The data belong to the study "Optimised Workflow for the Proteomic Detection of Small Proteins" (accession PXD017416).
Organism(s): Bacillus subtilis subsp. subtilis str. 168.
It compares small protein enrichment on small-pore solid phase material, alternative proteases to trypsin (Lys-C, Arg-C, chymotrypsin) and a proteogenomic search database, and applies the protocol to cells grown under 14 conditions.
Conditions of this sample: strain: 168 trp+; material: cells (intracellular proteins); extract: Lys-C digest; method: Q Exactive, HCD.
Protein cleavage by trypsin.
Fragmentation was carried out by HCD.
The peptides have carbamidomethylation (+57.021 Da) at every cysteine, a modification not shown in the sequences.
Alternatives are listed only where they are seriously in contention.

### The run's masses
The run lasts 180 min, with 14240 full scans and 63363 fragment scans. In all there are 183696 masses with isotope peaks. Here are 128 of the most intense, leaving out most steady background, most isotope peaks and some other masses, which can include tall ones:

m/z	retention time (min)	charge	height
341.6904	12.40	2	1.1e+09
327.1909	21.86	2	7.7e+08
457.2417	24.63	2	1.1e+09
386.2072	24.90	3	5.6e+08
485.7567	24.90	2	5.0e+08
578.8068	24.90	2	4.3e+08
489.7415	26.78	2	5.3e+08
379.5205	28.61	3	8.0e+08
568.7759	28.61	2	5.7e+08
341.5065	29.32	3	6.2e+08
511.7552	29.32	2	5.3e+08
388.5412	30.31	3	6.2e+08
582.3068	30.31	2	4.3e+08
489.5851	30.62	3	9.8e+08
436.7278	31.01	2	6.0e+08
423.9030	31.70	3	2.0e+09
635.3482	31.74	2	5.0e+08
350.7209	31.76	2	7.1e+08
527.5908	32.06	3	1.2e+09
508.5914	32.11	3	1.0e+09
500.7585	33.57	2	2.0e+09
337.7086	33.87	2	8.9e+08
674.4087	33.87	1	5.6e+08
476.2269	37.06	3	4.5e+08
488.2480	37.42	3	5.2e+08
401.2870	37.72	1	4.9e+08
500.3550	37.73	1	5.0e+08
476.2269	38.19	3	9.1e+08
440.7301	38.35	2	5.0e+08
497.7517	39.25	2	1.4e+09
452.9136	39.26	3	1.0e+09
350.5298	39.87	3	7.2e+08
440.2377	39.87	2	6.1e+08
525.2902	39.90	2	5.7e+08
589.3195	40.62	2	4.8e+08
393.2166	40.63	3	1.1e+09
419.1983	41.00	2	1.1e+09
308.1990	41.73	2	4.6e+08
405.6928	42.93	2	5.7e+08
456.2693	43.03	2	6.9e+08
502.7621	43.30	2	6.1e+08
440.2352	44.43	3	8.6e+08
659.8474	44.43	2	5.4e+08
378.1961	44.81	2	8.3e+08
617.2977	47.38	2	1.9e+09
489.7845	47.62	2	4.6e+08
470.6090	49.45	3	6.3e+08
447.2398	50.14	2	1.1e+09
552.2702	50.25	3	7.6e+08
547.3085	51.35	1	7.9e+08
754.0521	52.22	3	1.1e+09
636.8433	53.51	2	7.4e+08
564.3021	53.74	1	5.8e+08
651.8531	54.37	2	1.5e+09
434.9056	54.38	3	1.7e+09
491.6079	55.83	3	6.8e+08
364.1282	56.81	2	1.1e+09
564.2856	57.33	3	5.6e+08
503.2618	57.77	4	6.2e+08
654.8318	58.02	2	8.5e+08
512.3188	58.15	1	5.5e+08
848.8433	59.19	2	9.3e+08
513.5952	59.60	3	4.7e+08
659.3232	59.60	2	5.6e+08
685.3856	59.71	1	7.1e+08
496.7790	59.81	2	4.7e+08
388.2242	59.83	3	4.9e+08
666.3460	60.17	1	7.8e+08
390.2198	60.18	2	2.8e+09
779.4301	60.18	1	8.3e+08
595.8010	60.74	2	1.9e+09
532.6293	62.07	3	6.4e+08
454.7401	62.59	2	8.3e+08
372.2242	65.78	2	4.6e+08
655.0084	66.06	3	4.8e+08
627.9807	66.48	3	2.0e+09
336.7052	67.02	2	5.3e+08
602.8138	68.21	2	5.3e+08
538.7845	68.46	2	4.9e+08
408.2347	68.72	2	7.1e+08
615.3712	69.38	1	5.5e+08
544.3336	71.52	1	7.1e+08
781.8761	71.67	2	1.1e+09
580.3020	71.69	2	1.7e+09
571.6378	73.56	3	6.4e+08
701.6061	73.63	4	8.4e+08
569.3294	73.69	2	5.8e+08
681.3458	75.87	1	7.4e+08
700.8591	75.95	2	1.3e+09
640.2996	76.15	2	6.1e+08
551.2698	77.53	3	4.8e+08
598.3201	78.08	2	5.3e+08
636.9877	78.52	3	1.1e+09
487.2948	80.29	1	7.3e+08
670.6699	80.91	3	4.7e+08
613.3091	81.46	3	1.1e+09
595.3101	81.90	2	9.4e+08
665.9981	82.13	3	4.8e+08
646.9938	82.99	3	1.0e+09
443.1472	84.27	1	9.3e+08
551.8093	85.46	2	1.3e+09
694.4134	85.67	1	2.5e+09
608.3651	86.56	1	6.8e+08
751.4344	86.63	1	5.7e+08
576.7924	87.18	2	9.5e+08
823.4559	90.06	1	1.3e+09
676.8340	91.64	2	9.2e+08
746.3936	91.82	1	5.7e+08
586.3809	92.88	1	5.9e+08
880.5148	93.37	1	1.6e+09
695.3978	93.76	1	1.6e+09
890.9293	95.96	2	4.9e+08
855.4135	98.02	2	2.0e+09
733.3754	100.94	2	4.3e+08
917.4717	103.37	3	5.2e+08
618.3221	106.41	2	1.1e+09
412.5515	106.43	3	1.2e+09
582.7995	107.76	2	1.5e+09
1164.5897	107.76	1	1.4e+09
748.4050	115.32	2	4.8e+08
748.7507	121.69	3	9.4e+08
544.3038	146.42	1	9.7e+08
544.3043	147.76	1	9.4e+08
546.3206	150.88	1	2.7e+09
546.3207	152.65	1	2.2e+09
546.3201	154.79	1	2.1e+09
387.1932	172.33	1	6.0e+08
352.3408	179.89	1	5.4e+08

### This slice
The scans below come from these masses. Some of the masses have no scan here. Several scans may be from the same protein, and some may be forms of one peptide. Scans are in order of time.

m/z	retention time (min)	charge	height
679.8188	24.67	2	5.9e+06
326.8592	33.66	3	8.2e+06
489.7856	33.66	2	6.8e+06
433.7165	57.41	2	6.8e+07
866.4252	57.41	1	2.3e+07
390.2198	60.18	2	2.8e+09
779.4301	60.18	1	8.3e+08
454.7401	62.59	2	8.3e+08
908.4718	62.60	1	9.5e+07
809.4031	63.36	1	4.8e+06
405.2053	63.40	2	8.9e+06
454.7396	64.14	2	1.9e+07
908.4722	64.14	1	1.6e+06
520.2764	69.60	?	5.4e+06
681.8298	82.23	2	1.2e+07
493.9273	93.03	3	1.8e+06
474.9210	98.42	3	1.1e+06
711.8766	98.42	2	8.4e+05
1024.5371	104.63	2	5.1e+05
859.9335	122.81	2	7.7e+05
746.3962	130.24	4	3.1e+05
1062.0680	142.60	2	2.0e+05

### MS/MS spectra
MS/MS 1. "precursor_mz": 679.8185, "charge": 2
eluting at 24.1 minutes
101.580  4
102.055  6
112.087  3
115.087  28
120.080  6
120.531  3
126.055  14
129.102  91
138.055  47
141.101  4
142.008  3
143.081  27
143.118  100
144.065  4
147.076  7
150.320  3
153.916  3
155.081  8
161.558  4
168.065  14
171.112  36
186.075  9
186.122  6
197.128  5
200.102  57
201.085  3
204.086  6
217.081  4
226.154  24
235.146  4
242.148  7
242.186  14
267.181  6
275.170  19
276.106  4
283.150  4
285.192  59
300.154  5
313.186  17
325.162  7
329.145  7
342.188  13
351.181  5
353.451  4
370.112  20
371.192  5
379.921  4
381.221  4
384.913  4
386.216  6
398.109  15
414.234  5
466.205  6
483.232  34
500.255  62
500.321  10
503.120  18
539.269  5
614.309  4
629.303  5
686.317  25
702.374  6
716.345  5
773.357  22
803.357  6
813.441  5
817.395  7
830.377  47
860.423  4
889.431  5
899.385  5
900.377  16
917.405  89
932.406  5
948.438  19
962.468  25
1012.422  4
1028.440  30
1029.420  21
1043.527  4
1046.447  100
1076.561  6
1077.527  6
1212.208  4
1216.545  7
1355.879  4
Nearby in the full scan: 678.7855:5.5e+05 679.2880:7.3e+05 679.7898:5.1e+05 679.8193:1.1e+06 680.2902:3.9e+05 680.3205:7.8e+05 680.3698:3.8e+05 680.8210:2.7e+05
Assignments: no ion series assigned
Proposed peptide: no confident match

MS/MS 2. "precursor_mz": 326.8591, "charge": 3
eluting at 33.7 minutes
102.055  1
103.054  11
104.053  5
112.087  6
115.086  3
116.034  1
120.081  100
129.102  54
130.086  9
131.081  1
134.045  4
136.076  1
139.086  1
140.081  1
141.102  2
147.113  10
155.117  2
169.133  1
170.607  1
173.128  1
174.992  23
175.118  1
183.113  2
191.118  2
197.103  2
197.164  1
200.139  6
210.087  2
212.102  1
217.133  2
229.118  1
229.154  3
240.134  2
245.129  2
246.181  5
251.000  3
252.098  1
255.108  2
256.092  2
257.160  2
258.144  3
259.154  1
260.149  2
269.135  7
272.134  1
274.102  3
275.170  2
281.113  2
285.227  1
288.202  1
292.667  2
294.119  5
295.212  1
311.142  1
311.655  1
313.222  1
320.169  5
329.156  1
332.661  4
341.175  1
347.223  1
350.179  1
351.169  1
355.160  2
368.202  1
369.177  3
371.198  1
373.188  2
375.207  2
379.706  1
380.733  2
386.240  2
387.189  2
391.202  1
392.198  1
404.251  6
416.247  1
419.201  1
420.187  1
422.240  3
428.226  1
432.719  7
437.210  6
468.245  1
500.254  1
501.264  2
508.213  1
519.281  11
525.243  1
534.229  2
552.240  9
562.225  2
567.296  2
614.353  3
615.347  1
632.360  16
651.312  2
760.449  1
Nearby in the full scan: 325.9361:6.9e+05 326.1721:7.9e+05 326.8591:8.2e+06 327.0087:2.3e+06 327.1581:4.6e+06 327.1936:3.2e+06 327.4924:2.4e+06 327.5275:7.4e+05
Assignments: y1 (147.113) | y2 (246.181) | y3 (347.223) | y4 (404.251) | y5 (519.281) | y6 (632.360) | y7 (760.449) | y7 2+ (380.733) | y8 2+ (416.247) | y1-H2O (129.102) | y1-NH3 (130.086) | y2-NH3 (229.154) | y4-H2O (386.240) | y5-H2O (501.264) | y6-H2O (614.353) | y6-NH3 (615.347) | a2 (191.118) | int AK (200.139) | int ID (229.118) | int GTV-H2O (240.134) | int DGT-H2O (256.092) | int GTV (258.144) | int DGT (274.102) | int AKI (313.222) | int IDGT (387.189) | immonium F (120.081)
Proposed peptide: FAKIDGTVK
Reliability: confident

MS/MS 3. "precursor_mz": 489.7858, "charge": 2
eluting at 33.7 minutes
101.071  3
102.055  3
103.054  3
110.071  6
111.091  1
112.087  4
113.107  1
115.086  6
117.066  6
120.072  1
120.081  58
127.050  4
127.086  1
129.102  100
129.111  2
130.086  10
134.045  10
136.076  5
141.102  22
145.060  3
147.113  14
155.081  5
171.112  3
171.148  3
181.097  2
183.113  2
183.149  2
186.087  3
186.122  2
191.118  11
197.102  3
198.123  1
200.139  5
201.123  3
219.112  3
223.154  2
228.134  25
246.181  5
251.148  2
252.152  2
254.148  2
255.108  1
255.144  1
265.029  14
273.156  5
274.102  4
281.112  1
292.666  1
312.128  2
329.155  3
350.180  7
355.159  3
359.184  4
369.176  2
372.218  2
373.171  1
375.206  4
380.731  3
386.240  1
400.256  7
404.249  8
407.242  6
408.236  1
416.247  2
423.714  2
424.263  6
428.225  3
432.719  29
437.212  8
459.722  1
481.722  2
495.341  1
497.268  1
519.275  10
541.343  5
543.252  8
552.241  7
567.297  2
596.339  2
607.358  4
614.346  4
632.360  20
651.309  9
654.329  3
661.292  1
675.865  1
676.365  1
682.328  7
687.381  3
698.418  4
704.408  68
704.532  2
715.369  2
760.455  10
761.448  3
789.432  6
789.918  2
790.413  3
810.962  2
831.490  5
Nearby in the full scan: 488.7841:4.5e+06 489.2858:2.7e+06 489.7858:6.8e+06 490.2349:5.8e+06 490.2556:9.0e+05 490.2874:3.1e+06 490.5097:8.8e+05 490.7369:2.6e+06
Same neutral mass as scan 2, in a different charge state and at about the same time. Shared peaks include that scan's y1, y2, y4, y5, y6, y7, y7 2+ and y8 2+.
Assignments: y1 (147.113) | y2 (246.181) | y4 (404.249) | y5 (519.275) | y6 (632.360) | y7 (760.455) | y7 2+ (380.731) | y8 (831.490) | y8 2+ (416.247) | b2 (219.112) | y1-H2O (129.102) | y1-NH3 (130.086) | y4-H2O (386.240) | y6-H2O (614.346) | y7-NH3 2+ (372.218) | y8-H2O 2+ (407.242) | b7-H2O (715.369) | a2 (191.118) | int DGT (274.102) | int DGTV (373.171) | immonium F (120.081)
Proposed peptide: FAKIDGTVK
Reliability: confident

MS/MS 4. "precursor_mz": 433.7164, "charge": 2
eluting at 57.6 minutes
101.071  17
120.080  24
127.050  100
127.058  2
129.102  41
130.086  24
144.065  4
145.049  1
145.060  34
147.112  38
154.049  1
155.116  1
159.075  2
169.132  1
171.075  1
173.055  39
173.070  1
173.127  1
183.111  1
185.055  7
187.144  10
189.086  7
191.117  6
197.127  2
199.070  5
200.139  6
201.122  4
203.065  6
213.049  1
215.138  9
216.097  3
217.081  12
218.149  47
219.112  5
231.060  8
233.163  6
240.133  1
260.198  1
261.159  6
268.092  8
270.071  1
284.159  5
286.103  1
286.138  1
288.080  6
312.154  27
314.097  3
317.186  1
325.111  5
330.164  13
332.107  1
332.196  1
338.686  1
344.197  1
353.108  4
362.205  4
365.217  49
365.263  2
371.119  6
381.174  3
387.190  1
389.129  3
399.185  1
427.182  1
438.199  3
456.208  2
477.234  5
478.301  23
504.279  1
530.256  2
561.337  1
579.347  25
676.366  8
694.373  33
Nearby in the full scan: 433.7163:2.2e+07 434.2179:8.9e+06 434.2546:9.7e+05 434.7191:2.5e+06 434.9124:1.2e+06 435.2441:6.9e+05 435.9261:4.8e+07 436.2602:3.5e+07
Assignments: y1 (147.112) | y2 (218.149) | y3 (365.217) | y4 (478.301) | y5 (579.347) | y6 (694.373) | b2 (173.055) | b3 (288.080) | b4 (389.129) | y1-H2O (129.102) | y1-NH3 (130.086) | y2-H2O (200.139) | y2-NH3 (201.122) | y5-H2O (561.337) | y6-H2O (676.366) | y6-H2O 2+ (338.686) | b3-H2O (270.071) | b4-H2O (371.119) | a2 (145.060) | int TL-CO (187.144) | int DT-CO (189.086) | int FA-CO (191.117) | int TL-H2O (197.127) | int DT-H2O (199.070) | int DD-CO (203.065) | int TL (215.138) | int DT (217.081) | int FA (219.112) | int DD (231.060) | int LF-CO (233.163) | int LF (261.159) | int DTL-H2O (312.154) | int DDT-H2O (314.097) | int DTL (330.164) | int DDT (332.107) | int LFA (332.196) | int TLF-H2O (344.197) | int TLF (362.205) | int DTLF (477.234) | immonium F (120.080)
Proposed peptide: GDDTLFAK
Reliability: confident

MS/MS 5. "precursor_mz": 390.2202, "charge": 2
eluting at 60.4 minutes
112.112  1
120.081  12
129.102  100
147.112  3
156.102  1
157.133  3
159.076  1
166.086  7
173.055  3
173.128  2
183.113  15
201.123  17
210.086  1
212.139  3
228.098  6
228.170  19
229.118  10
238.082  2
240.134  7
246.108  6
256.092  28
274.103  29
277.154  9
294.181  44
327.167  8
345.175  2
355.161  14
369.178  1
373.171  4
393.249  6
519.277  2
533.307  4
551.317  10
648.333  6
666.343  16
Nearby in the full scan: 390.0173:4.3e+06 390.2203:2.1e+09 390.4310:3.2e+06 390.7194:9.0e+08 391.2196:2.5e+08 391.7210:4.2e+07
Assignments: y1 (166.086) | y2 (294.181) | y3 (393.249) | y5 (551.317) | y6 (666.343) | b2 (229.118) | y2-NH3 (277.154) | y5-H2O (533.307) | y6-H2O (648.333) | b4-H2O (369.178) | a2 (201.123) | int DGT-H2O (256.092) | int DGT (274.103) | int DGTV (373.171) | immonium F (120.081)
Proposed peptide: IDGTVKF
Reliability: confident

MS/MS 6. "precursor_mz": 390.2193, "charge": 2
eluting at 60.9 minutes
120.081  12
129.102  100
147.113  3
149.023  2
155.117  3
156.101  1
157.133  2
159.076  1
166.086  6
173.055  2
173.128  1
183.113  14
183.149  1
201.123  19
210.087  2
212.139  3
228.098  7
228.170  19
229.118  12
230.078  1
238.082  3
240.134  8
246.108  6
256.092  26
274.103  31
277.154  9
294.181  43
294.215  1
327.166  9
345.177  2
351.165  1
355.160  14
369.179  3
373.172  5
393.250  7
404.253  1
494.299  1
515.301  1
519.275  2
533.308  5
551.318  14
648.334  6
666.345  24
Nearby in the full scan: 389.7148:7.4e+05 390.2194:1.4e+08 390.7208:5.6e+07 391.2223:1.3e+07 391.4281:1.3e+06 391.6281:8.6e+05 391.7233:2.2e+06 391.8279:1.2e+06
Same precursor as scan 5. The peaks in common include scan 5's b2, y1, y2, y3, y5 and y6.
Assignments: y1 (166.086) | y2 (294.181) | y3 (393.250) | y4 (494.299) | y5 (551.318) | y6 (666.345) | b2 (229.118) | y2-NH3 (277.154) | y5-H2O (533.308) | y6-H2O (648.334) | b4-H2O (369.179) | a2 (201.123) | int DGT-H2O (256.092) | int DGT (274.103) | int DGTV (373.172) | immonium F (120.081)
Proposed peptide: IDGTVKF
Reliability: confident

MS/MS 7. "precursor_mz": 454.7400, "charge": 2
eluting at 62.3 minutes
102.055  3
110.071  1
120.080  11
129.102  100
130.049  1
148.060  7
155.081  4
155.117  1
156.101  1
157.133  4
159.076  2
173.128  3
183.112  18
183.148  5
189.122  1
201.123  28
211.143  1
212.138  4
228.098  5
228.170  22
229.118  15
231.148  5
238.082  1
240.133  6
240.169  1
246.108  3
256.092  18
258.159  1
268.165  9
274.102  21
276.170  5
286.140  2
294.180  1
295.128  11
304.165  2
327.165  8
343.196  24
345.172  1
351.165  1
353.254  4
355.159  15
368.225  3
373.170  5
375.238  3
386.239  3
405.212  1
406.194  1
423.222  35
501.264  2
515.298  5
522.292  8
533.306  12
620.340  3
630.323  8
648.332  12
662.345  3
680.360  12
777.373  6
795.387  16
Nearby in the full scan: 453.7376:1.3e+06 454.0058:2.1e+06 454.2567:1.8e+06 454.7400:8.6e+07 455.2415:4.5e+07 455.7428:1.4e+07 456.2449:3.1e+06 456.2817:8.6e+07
Against scan 5, the neutral mass is about 129.04 Da heavier. The peaks in common include that scan's b2. Moved by the same mass: scan 5's y1 to 295.128 (y2 here), y2 to 423.222 (y3 here), y3 to 522.292 (y4 here), y5 to 680.360 (y6 here), y6 to 795.387 (y7 here).
Assignments: y1 (148.060) | y2 (295.128) | y3 (423.222) | y4 (522.292) | y6 (680.360) | y7 (795.387) | b2 (229.118) | b3 (286.140) | y1-H2O (130.049) | y3-H2O (405.212) | y3-NH3 (406.194) | y6-H2O (662.345) | y7-H2O (777.373) | a2 (201.123) | int DGT-H2O (256.092) | int DGT (274.102) | int DGTV (373.170) | int VKF (375.238) | int GTVK (386.239) | immonium E (102.055) | immonium F (120.080)
Proposed peptide: IDGTVKFE
Reliability: confident

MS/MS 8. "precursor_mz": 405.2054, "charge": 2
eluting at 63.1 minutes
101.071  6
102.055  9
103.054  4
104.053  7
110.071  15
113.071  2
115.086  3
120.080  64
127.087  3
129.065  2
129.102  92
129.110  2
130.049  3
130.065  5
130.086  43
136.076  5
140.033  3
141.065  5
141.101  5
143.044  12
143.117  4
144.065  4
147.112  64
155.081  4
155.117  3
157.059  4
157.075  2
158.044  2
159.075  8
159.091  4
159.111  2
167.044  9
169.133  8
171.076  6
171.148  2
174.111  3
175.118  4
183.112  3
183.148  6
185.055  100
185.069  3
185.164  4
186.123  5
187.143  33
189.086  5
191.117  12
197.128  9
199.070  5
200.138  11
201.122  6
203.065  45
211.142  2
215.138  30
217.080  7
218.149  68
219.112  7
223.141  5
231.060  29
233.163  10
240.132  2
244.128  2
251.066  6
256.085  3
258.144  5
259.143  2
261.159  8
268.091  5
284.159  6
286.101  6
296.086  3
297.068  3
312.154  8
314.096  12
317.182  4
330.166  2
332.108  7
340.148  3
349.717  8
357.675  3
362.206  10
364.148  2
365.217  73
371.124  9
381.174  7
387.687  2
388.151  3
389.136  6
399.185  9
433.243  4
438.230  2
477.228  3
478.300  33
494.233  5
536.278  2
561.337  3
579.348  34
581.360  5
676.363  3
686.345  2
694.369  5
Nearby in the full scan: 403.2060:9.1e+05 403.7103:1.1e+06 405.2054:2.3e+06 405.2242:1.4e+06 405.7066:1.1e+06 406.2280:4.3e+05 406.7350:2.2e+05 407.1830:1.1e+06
Relative to scan 4, the neutral mass is about 57.02 Da lighter. The peaks in common include that scan's y1, y2, y3, y4, y5 and y6. Moved by the same mass: that scan's b3 to 231.060 (b2 here), b4 to 332.108 (b3 here).
Assignments: y1 (147.112) | y2 (218.149) | y3 (365.217) | y4 (478.300) | y5 (579.348) | y6 (694.369) | b2 (231.060) | b3 (332.108) | y1-H2O (129.102) | y1-NH3 (130.086) | y2-H2O (200.138) | y2-NH3 (201.122) | y5-H2O (561.337) | y6-H2O (676.363) | b3-H2O (314.096) | a2 (203.065) | int TL-CO (187.143) | int DT-CO (189.086) | int FA-CO (191.117) | int TL-H2O (197.128) | int DT-H2O (199.070) | int TL (215.138) | int DT (217.080) | int FA (219.112) | int LF-CO (233.163) | int LF (261.159) | int DTL-H2O (312.154) | int DTL (330.166) | int TLF (362.206) | int TLFA (433.243) | int DTLF (477.228) | immonium F (120.080)
Proposed peptide: DDTLFAK
Reliability: confident

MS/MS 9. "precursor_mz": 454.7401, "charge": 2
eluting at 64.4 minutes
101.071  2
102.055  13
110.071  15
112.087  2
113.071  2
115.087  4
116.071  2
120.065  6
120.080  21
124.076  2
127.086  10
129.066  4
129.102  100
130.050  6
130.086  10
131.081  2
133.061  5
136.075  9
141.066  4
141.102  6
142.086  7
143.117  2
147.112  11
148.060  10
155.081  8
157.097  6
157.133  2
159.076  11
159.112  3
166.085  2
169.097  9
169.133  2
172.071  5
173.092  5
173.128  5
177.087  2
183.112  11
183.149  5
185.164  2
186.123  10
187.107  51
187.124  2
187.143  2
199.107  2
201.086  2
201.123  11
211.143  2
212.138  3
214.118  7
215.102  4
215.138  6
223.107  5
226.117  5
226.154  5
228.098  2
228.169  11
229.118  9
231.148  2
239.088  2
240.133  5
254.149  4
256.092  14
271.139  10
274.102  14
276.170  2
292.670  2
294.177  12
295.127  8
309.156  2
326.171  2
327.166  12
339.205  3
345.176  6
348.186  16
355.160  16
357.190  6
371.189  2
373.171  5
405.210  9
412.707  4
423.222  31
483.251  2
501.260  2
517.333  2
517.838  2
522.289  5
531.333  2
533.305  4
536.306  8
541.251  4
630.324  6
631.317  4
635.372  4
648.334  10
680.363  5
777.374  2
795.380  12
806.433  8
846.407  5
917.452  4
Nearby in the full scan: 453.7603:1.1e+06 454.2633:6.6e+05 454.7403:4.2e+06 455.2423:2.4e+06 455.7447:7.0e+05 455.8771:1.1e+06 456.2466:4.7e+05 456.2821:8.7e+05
The same precursor as scan 7, but 2 min later. Shared peaks include scan 7's b2, y1, y2, y3, y4, y6 and y7.
Assignments: y1 (148.060) | y2 (295.127) | y3 (423.222) | y4 (522.289) | y6 (680.363) | y7 (795.380) | b2 (229.118) | y1-H2O (130.050) | y3-H2O (405.210) | y7-H2O (777.374) | a2 (201.123) | immonium E (102.055) | immonium F (120.080)
Proposed peptide: IDGTVKFE
Reliability: confident

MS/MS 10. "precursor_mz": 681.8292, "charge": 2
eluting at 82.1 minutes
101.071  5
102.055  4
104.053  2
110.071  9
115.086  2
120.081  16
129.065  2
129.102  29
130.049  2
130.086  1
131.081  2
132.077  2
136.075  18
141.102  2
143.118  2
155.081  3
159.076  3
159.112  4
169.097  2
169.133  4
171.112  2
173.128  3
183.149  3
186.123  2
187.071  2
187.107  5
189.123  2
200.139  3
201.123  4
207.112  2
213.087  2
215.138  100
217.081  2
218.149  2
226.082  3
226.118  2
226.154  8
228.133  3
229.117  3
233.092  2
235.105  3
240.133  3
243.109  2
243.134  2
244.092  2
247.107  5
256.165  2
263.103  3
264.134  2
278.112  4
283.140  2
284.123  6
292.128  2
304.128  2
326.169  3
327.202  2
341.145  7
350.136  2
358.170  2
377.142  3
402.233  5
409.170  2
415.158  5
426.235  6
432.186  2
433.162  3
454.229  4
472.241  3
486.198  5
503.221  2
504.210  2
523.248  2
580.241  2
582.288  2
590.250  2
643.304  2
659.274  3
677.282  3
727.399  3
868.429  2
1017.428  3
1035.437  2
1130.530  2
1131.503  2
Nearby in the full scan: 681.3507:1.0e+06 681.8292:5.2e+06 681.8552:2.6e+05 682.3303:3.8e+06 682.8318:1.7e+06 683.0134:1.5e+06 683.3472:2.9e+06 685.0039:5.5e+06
Assignments: y2 (215.138) | b2 (292.128) | b11 (1035.437) | b4-H2O (432.186) | b5-H2O (503.221) | b5-NH3 (504.210) | b6-H2O (590.250) | b7-H2O (677.282) | b11-H2O (1017.428) | b12-H2O (1130.530) | b12-NH3 (1131.503) | a1 (101.071) | a2 (264.134) | int GEG-H2O (226.082) | int GEG (244.092) | int PGE (284.123) | int PGEG (341.145) | int PGEGL (454.229) | immonium E (102.055) | immonium Y (136.075)
Proposed peptide: QYGTASSPGEGLPV
Reliability: tentative

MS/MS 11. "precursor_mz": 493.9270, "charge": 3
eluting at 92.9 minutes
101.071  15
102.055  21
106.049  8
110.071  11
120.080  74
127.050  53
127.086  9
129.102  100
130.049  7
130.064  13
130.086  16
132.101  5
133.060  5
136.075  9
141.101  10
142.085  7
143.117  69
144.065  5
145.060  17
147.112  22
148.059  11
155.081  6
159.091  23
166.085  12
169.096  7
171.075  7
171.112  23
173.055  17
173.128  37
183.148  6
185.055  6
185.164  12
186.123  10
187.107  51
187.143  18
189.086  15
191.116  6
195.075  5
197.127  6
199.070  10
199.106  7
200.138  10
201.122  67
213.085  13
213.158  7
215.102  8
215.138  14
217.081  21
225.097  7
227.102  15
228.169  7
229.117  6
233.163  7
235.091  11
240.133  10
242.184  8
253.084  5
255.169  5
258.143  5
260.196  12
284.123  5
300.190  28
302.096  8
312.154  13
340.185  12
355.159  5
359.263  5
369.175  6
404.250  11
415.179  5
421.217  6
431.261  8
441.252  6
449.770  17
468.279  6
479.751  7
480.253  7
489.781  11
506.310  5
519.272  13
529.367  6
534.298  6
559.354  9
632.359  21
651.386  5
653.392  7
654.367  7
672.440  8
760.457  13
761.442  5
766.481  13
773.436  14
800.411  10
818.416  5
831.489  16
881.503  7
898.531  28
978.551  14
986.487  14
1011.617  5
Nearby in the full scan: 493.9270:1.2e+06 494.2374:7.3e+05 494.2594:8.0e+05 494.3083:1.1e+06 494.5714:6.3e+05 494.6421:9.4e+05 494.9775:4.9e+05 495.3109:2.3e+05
Relative to scan 3, the neutral mass is about 501.20 Da heavier. The peaks in common include scan 3's y1, y4, y5, y6, y7 and y8.
Assignments: y1 (147.112) | y4 (404.250) | y5 (519.272) | y6 (632.359) | y7 (760.457) | y8 (831.489) | y9 (978.551) | y9 2+ (489.781) | y12 2+ (654.367) | b2 (173.055) | y1-H2O (129.102) | y1-NH3 (130.086) | y2-H2O (228.169) | a2 (145.060) | immonium F (120.080)
Proposed peptide: GDDTLFAKIDGTVK
Reliability: confident

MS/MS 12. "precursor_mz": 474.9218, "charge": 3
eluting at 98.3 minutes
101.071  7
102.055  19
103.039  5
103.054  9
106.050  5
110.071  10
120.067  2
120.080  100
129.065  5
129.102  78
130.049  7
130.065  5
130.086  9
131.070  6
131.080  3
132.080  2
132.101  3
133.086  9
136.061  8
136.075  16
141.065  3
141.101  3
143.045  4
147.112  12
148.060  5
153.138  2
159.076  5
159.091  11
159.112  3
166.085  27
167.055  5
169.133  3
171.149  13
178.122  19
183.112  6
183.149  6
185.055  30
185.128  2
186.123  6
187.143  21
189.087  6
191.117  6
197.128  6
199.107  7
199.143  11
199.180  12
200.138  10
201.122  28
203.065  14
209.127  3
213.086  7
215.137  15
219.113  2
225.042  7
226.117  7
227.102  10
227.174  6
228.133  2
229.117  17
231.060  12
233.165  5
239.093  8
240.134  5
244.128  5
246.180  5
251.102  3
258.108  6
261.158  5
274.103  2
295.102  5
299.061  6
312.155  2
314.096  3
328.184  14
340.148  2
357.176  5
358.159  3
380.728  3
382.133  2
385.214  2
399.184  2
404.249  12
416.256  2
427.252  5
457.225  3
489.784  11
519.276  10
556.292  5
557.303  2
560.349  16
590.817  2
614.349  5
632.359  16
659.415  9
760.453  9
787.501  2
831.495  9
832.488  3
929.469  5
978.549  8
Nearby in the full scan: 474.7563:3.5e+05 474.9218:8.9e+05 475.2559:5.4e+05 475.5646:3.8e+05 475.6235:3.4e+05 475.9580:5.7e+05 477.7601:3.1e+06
Relative to scan 11, this peptide measures about 57.02 Da lighter. Shared peaks include that scan's y1, y4, y5, y6, y7, y8 and y9 2+.
Assignments: y1 (147.112) | y2 (246.180) | y4 (404.249) | y5 (519.276) | y6 (632.359) | y7 (760.453) | y7 2+ (380.728) | y8 (831.495) | y9 2+ (489.784) | b2 (231.060) | y1-H2O (129.102) | y1-NH3 (130.086) | y6-H2O (614.349) | b3-H2O (314.096) | a2 (203.065) | int DGT (274.103) | immonium F (120.080)
Proposed peptide: DDTLFAKIDGTVK
Reliability: confident

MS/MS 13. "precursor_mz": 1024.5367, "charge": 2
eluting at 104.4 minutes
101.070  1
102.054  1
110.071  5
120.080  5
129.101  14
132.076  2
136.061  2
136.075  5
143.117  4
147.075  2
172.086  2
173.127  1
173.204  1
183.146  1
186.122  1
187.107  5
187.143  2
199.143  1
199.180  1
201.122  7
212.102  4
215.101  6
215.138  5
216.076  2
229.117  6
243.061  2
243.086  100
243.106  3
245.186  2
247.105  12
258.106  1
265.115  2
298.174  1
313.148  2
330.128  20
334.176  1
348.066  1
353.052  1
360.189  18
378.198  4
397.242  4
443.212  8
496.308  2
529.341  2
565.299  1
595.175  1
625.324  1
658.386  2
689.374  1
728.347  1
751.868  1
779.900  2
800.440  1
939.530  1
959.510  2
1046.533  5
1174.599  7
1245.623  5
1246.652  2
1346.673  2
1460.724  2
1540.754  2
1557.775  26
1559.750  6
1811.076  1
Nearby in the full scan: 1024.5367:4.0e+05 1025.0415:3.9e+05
Assignments: y5 (529.341) | y6 (658.386) | y9 (959.510) | y10 (1046.533) | y12 (1174.599) | y13 (1245.623) | y14 (1346.673) | y15 (1460.724) | y16 (1557.775) | b2 (265.115) | b3 (378.198) | y16-NH3 (1540.754) | b2-H2O (247.105) | b3-H2O (360.189) | int PNT (313.148) | int AEE (330.128) | immonium E (102.054) | immonium Y (136.075)
Proposed peptide: YTLLPNTAGASTAEEAVRIA
Reliability: confident

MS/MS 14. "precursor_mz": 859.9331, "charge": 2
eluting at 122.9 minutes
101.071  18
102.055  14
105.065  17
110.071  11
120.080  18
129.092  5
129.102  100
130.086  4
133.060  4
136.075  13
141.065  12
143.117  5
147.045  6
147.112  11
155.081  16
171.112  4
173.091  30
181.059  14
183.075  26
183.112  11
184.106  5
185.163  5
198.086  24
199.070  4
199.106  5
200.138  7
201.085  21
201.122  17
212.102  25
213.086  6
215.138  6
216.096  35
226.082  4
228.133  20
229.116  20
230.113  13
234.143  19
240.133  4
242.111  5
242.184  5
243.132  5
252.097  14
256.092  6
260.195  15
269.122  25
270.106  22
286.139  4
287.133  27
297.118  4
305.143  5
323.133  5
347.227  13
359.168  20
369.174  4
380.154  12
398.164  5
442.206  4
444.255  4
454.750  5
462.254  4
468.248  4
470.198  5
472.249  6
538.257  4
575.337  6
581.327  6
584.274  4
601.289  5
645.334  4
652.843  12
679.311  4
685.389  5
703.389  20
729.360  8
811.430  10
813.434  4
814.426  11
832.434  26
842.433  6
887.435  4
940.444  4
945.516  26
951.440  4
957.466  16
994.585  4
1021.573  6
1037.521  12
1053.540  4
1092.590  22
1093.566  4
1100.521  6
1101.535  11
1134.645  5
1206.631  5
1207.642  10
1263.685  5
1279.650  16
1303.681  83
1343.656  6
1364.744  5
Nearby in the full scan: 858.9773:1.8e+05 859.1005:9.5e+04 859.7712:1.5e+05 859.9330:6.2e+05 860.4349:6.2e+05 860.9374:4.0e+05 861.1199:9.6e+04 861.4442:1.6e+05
Assignments: y1 (147.112) | y2 (234.143) | y3 (347.227) | y4 (462.254) | y5 (575.337) | y6 (703.389) | y7 (832.434) | y8 (945.516) | y9 (1092.590) | y10 (1206.631) | y11 (1303.681) | b2 (201.085) | y1-H2O (129.102) | y1-NH3 (130.086) | y6-H2O (685.389) | y7-H2O (814.426) | b2-H2O (183.075) | b3-H2O (270.106) | b4-H2O (398.164) | a1 (102.055) | a2 (173.091) | int ASQ-H2O (269.122) | int ASQ (287.133) | int PNF (359.168) | int PNFL (472.249) | immonium Q (101.071) | immonium F (120.080)
Proposed peptide: EASQPNFLEQLDLSK
Reliability: confident

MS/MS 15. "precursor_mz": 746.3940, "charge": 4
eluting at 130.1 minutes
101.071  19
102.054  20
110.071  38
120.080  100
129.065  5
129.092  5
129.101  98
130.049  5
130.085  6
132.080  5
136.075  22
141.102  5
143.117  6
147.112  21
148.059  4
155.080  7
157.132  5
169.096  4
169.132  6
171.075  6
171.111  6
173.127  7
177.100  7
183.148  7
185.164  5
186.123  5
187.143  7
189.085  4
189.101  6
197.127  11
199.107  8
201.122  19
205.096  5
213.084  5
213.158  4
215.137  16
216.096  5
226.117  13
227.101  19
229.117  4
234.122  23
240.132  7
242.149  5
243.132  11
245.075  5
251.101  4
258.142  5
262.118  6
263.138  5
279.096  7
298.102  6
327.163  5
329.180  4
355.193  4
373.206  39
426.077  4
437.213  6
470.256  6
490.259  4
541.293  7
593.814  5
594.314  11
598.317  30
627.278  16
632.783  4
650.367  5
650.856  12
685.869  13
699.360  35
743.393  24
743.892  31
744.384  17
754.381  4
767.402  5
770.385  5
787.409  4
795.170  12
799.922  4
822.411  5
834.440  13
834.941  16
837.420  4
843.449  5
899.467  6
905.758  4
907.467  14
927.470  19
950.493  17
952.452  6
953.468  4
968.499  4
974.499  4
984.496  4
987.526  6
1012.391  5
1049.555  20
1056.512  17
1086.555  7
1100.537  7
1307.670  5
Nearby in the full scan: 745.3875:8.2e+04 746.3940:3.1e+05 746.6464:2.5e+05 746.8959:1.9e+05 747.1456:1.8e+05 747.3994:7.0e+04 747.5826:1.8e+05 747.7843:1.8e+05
Assignments: y1 (147.112) | y3 (373.206) | y5 (541.293) | y6 (598.317) | y7 (699.360) | y9 (927.470) | y10 (1056.512) | b6 (627.278) | b8 (837.420) | b9 (950.493) | b10 (1049.555) | b11 2+ (593.814) | b12 2+ (650.367) | b13 2+ (685.869) | b14 2+ (743.393) | b15 2+ (799.922) | b16 2+ (843.449) | b17 2+ (907.467) | y1-H2O (129.101) | y1-NH3 (130.085) | y2-H2O (258.142) | y3-H2O (355.193) | b16-H2O 2+ (834.440) | b16-NH3 2+ (834.941) | int GPA (226.117) | int TGPA (327.163) | int ISQ (329.180) | int HIAD (437.213) | immonium Q (101.071) | immonium E (102.054) | immonium H (110.071) | b14 2+ M+1 (743.892)
Proposed peptide: GRPSDNPLIVHIADISQLEDLTGPAPEK
Reliability: confident

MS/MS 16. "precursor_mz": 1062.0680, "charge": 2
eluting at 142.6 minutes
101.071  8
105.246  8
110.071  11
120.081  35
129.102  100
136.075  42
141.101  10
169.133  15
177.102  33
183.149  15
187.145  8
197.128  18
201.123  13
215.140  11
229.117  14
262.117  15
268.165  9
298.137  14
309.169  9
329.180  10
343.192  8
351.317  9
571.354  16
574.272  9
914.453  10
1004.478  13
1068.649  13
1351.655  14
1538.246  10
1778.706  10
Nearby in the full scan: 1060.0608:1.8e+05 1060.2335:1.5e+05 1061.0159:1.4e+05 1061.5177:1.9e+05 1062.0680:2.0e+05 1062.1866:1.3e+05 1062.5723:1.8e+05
Assignments: no ion series assigned
Proposed peptide: unassigned

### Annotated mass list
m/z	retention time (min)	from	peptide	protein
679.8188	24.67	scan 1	unknown	-
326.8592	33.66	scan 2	FAKIDGTVK	rpmA
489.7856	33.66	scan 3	FAKIDGTVK	rpmA
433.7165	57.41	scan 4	GDDTLFAK	rpmA
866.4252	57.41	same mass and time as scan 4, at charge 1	GDDTLFAK	rpmA
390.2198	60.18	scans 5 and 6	IDGTVKF	rpmA
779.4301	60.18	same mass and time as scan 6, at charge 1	IDGTVKF	rpmA
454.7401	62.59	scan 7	IDGTVKFE	rpmA
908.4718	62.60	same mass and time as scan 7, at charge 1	IDGTVKFE	rpmA
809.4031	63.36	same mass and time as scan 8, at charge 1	DDTLFAK	rpmA
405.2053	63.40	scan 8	DDTLFAK	rpmA
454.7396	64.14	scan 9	IDGTVKFE	rpmA
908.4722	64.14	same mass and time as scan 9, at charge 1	IDGTVKFE	rpmA
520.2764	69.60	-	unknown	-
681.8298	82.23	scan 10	QYGTASSPGEGLPV (uncertain)	thiG, if the peptide is right
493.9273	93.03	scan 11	GDDTLFAKIDGTVK	rpmA
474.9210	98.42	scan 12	DDTLFAKIDGTVK	rpmA
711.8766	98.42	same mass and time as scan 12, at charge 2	DDTLFAKIDGTVK	rpmA
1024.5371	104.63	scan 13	YTLLPNTAGASTAEEAVRIA	thiG
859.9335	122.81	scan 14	EASQPNFLEQLDLSK	thiG
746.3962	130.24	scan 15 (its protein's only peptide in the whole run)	GRPSDNPLIVHIADISQLEDLTGPAPEK	ywlC (rests on one peptide)
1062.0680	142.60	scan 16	unknown	-

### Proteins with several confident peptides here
- Scans 2, 3, 4, 5, 6, 7, 8, 9, 11 and 12: 7 peptides of Large ribosomal subunit protein bL27 (rpmA, P05657). These scans cover residues 63-78 of its 94 residues.
- Scans 13 and 14: 2 peptides of Thiazole synthase (thiG, O31618). These scans cover residues 51-85 of its 256 residues. Scan 10 may belong here too.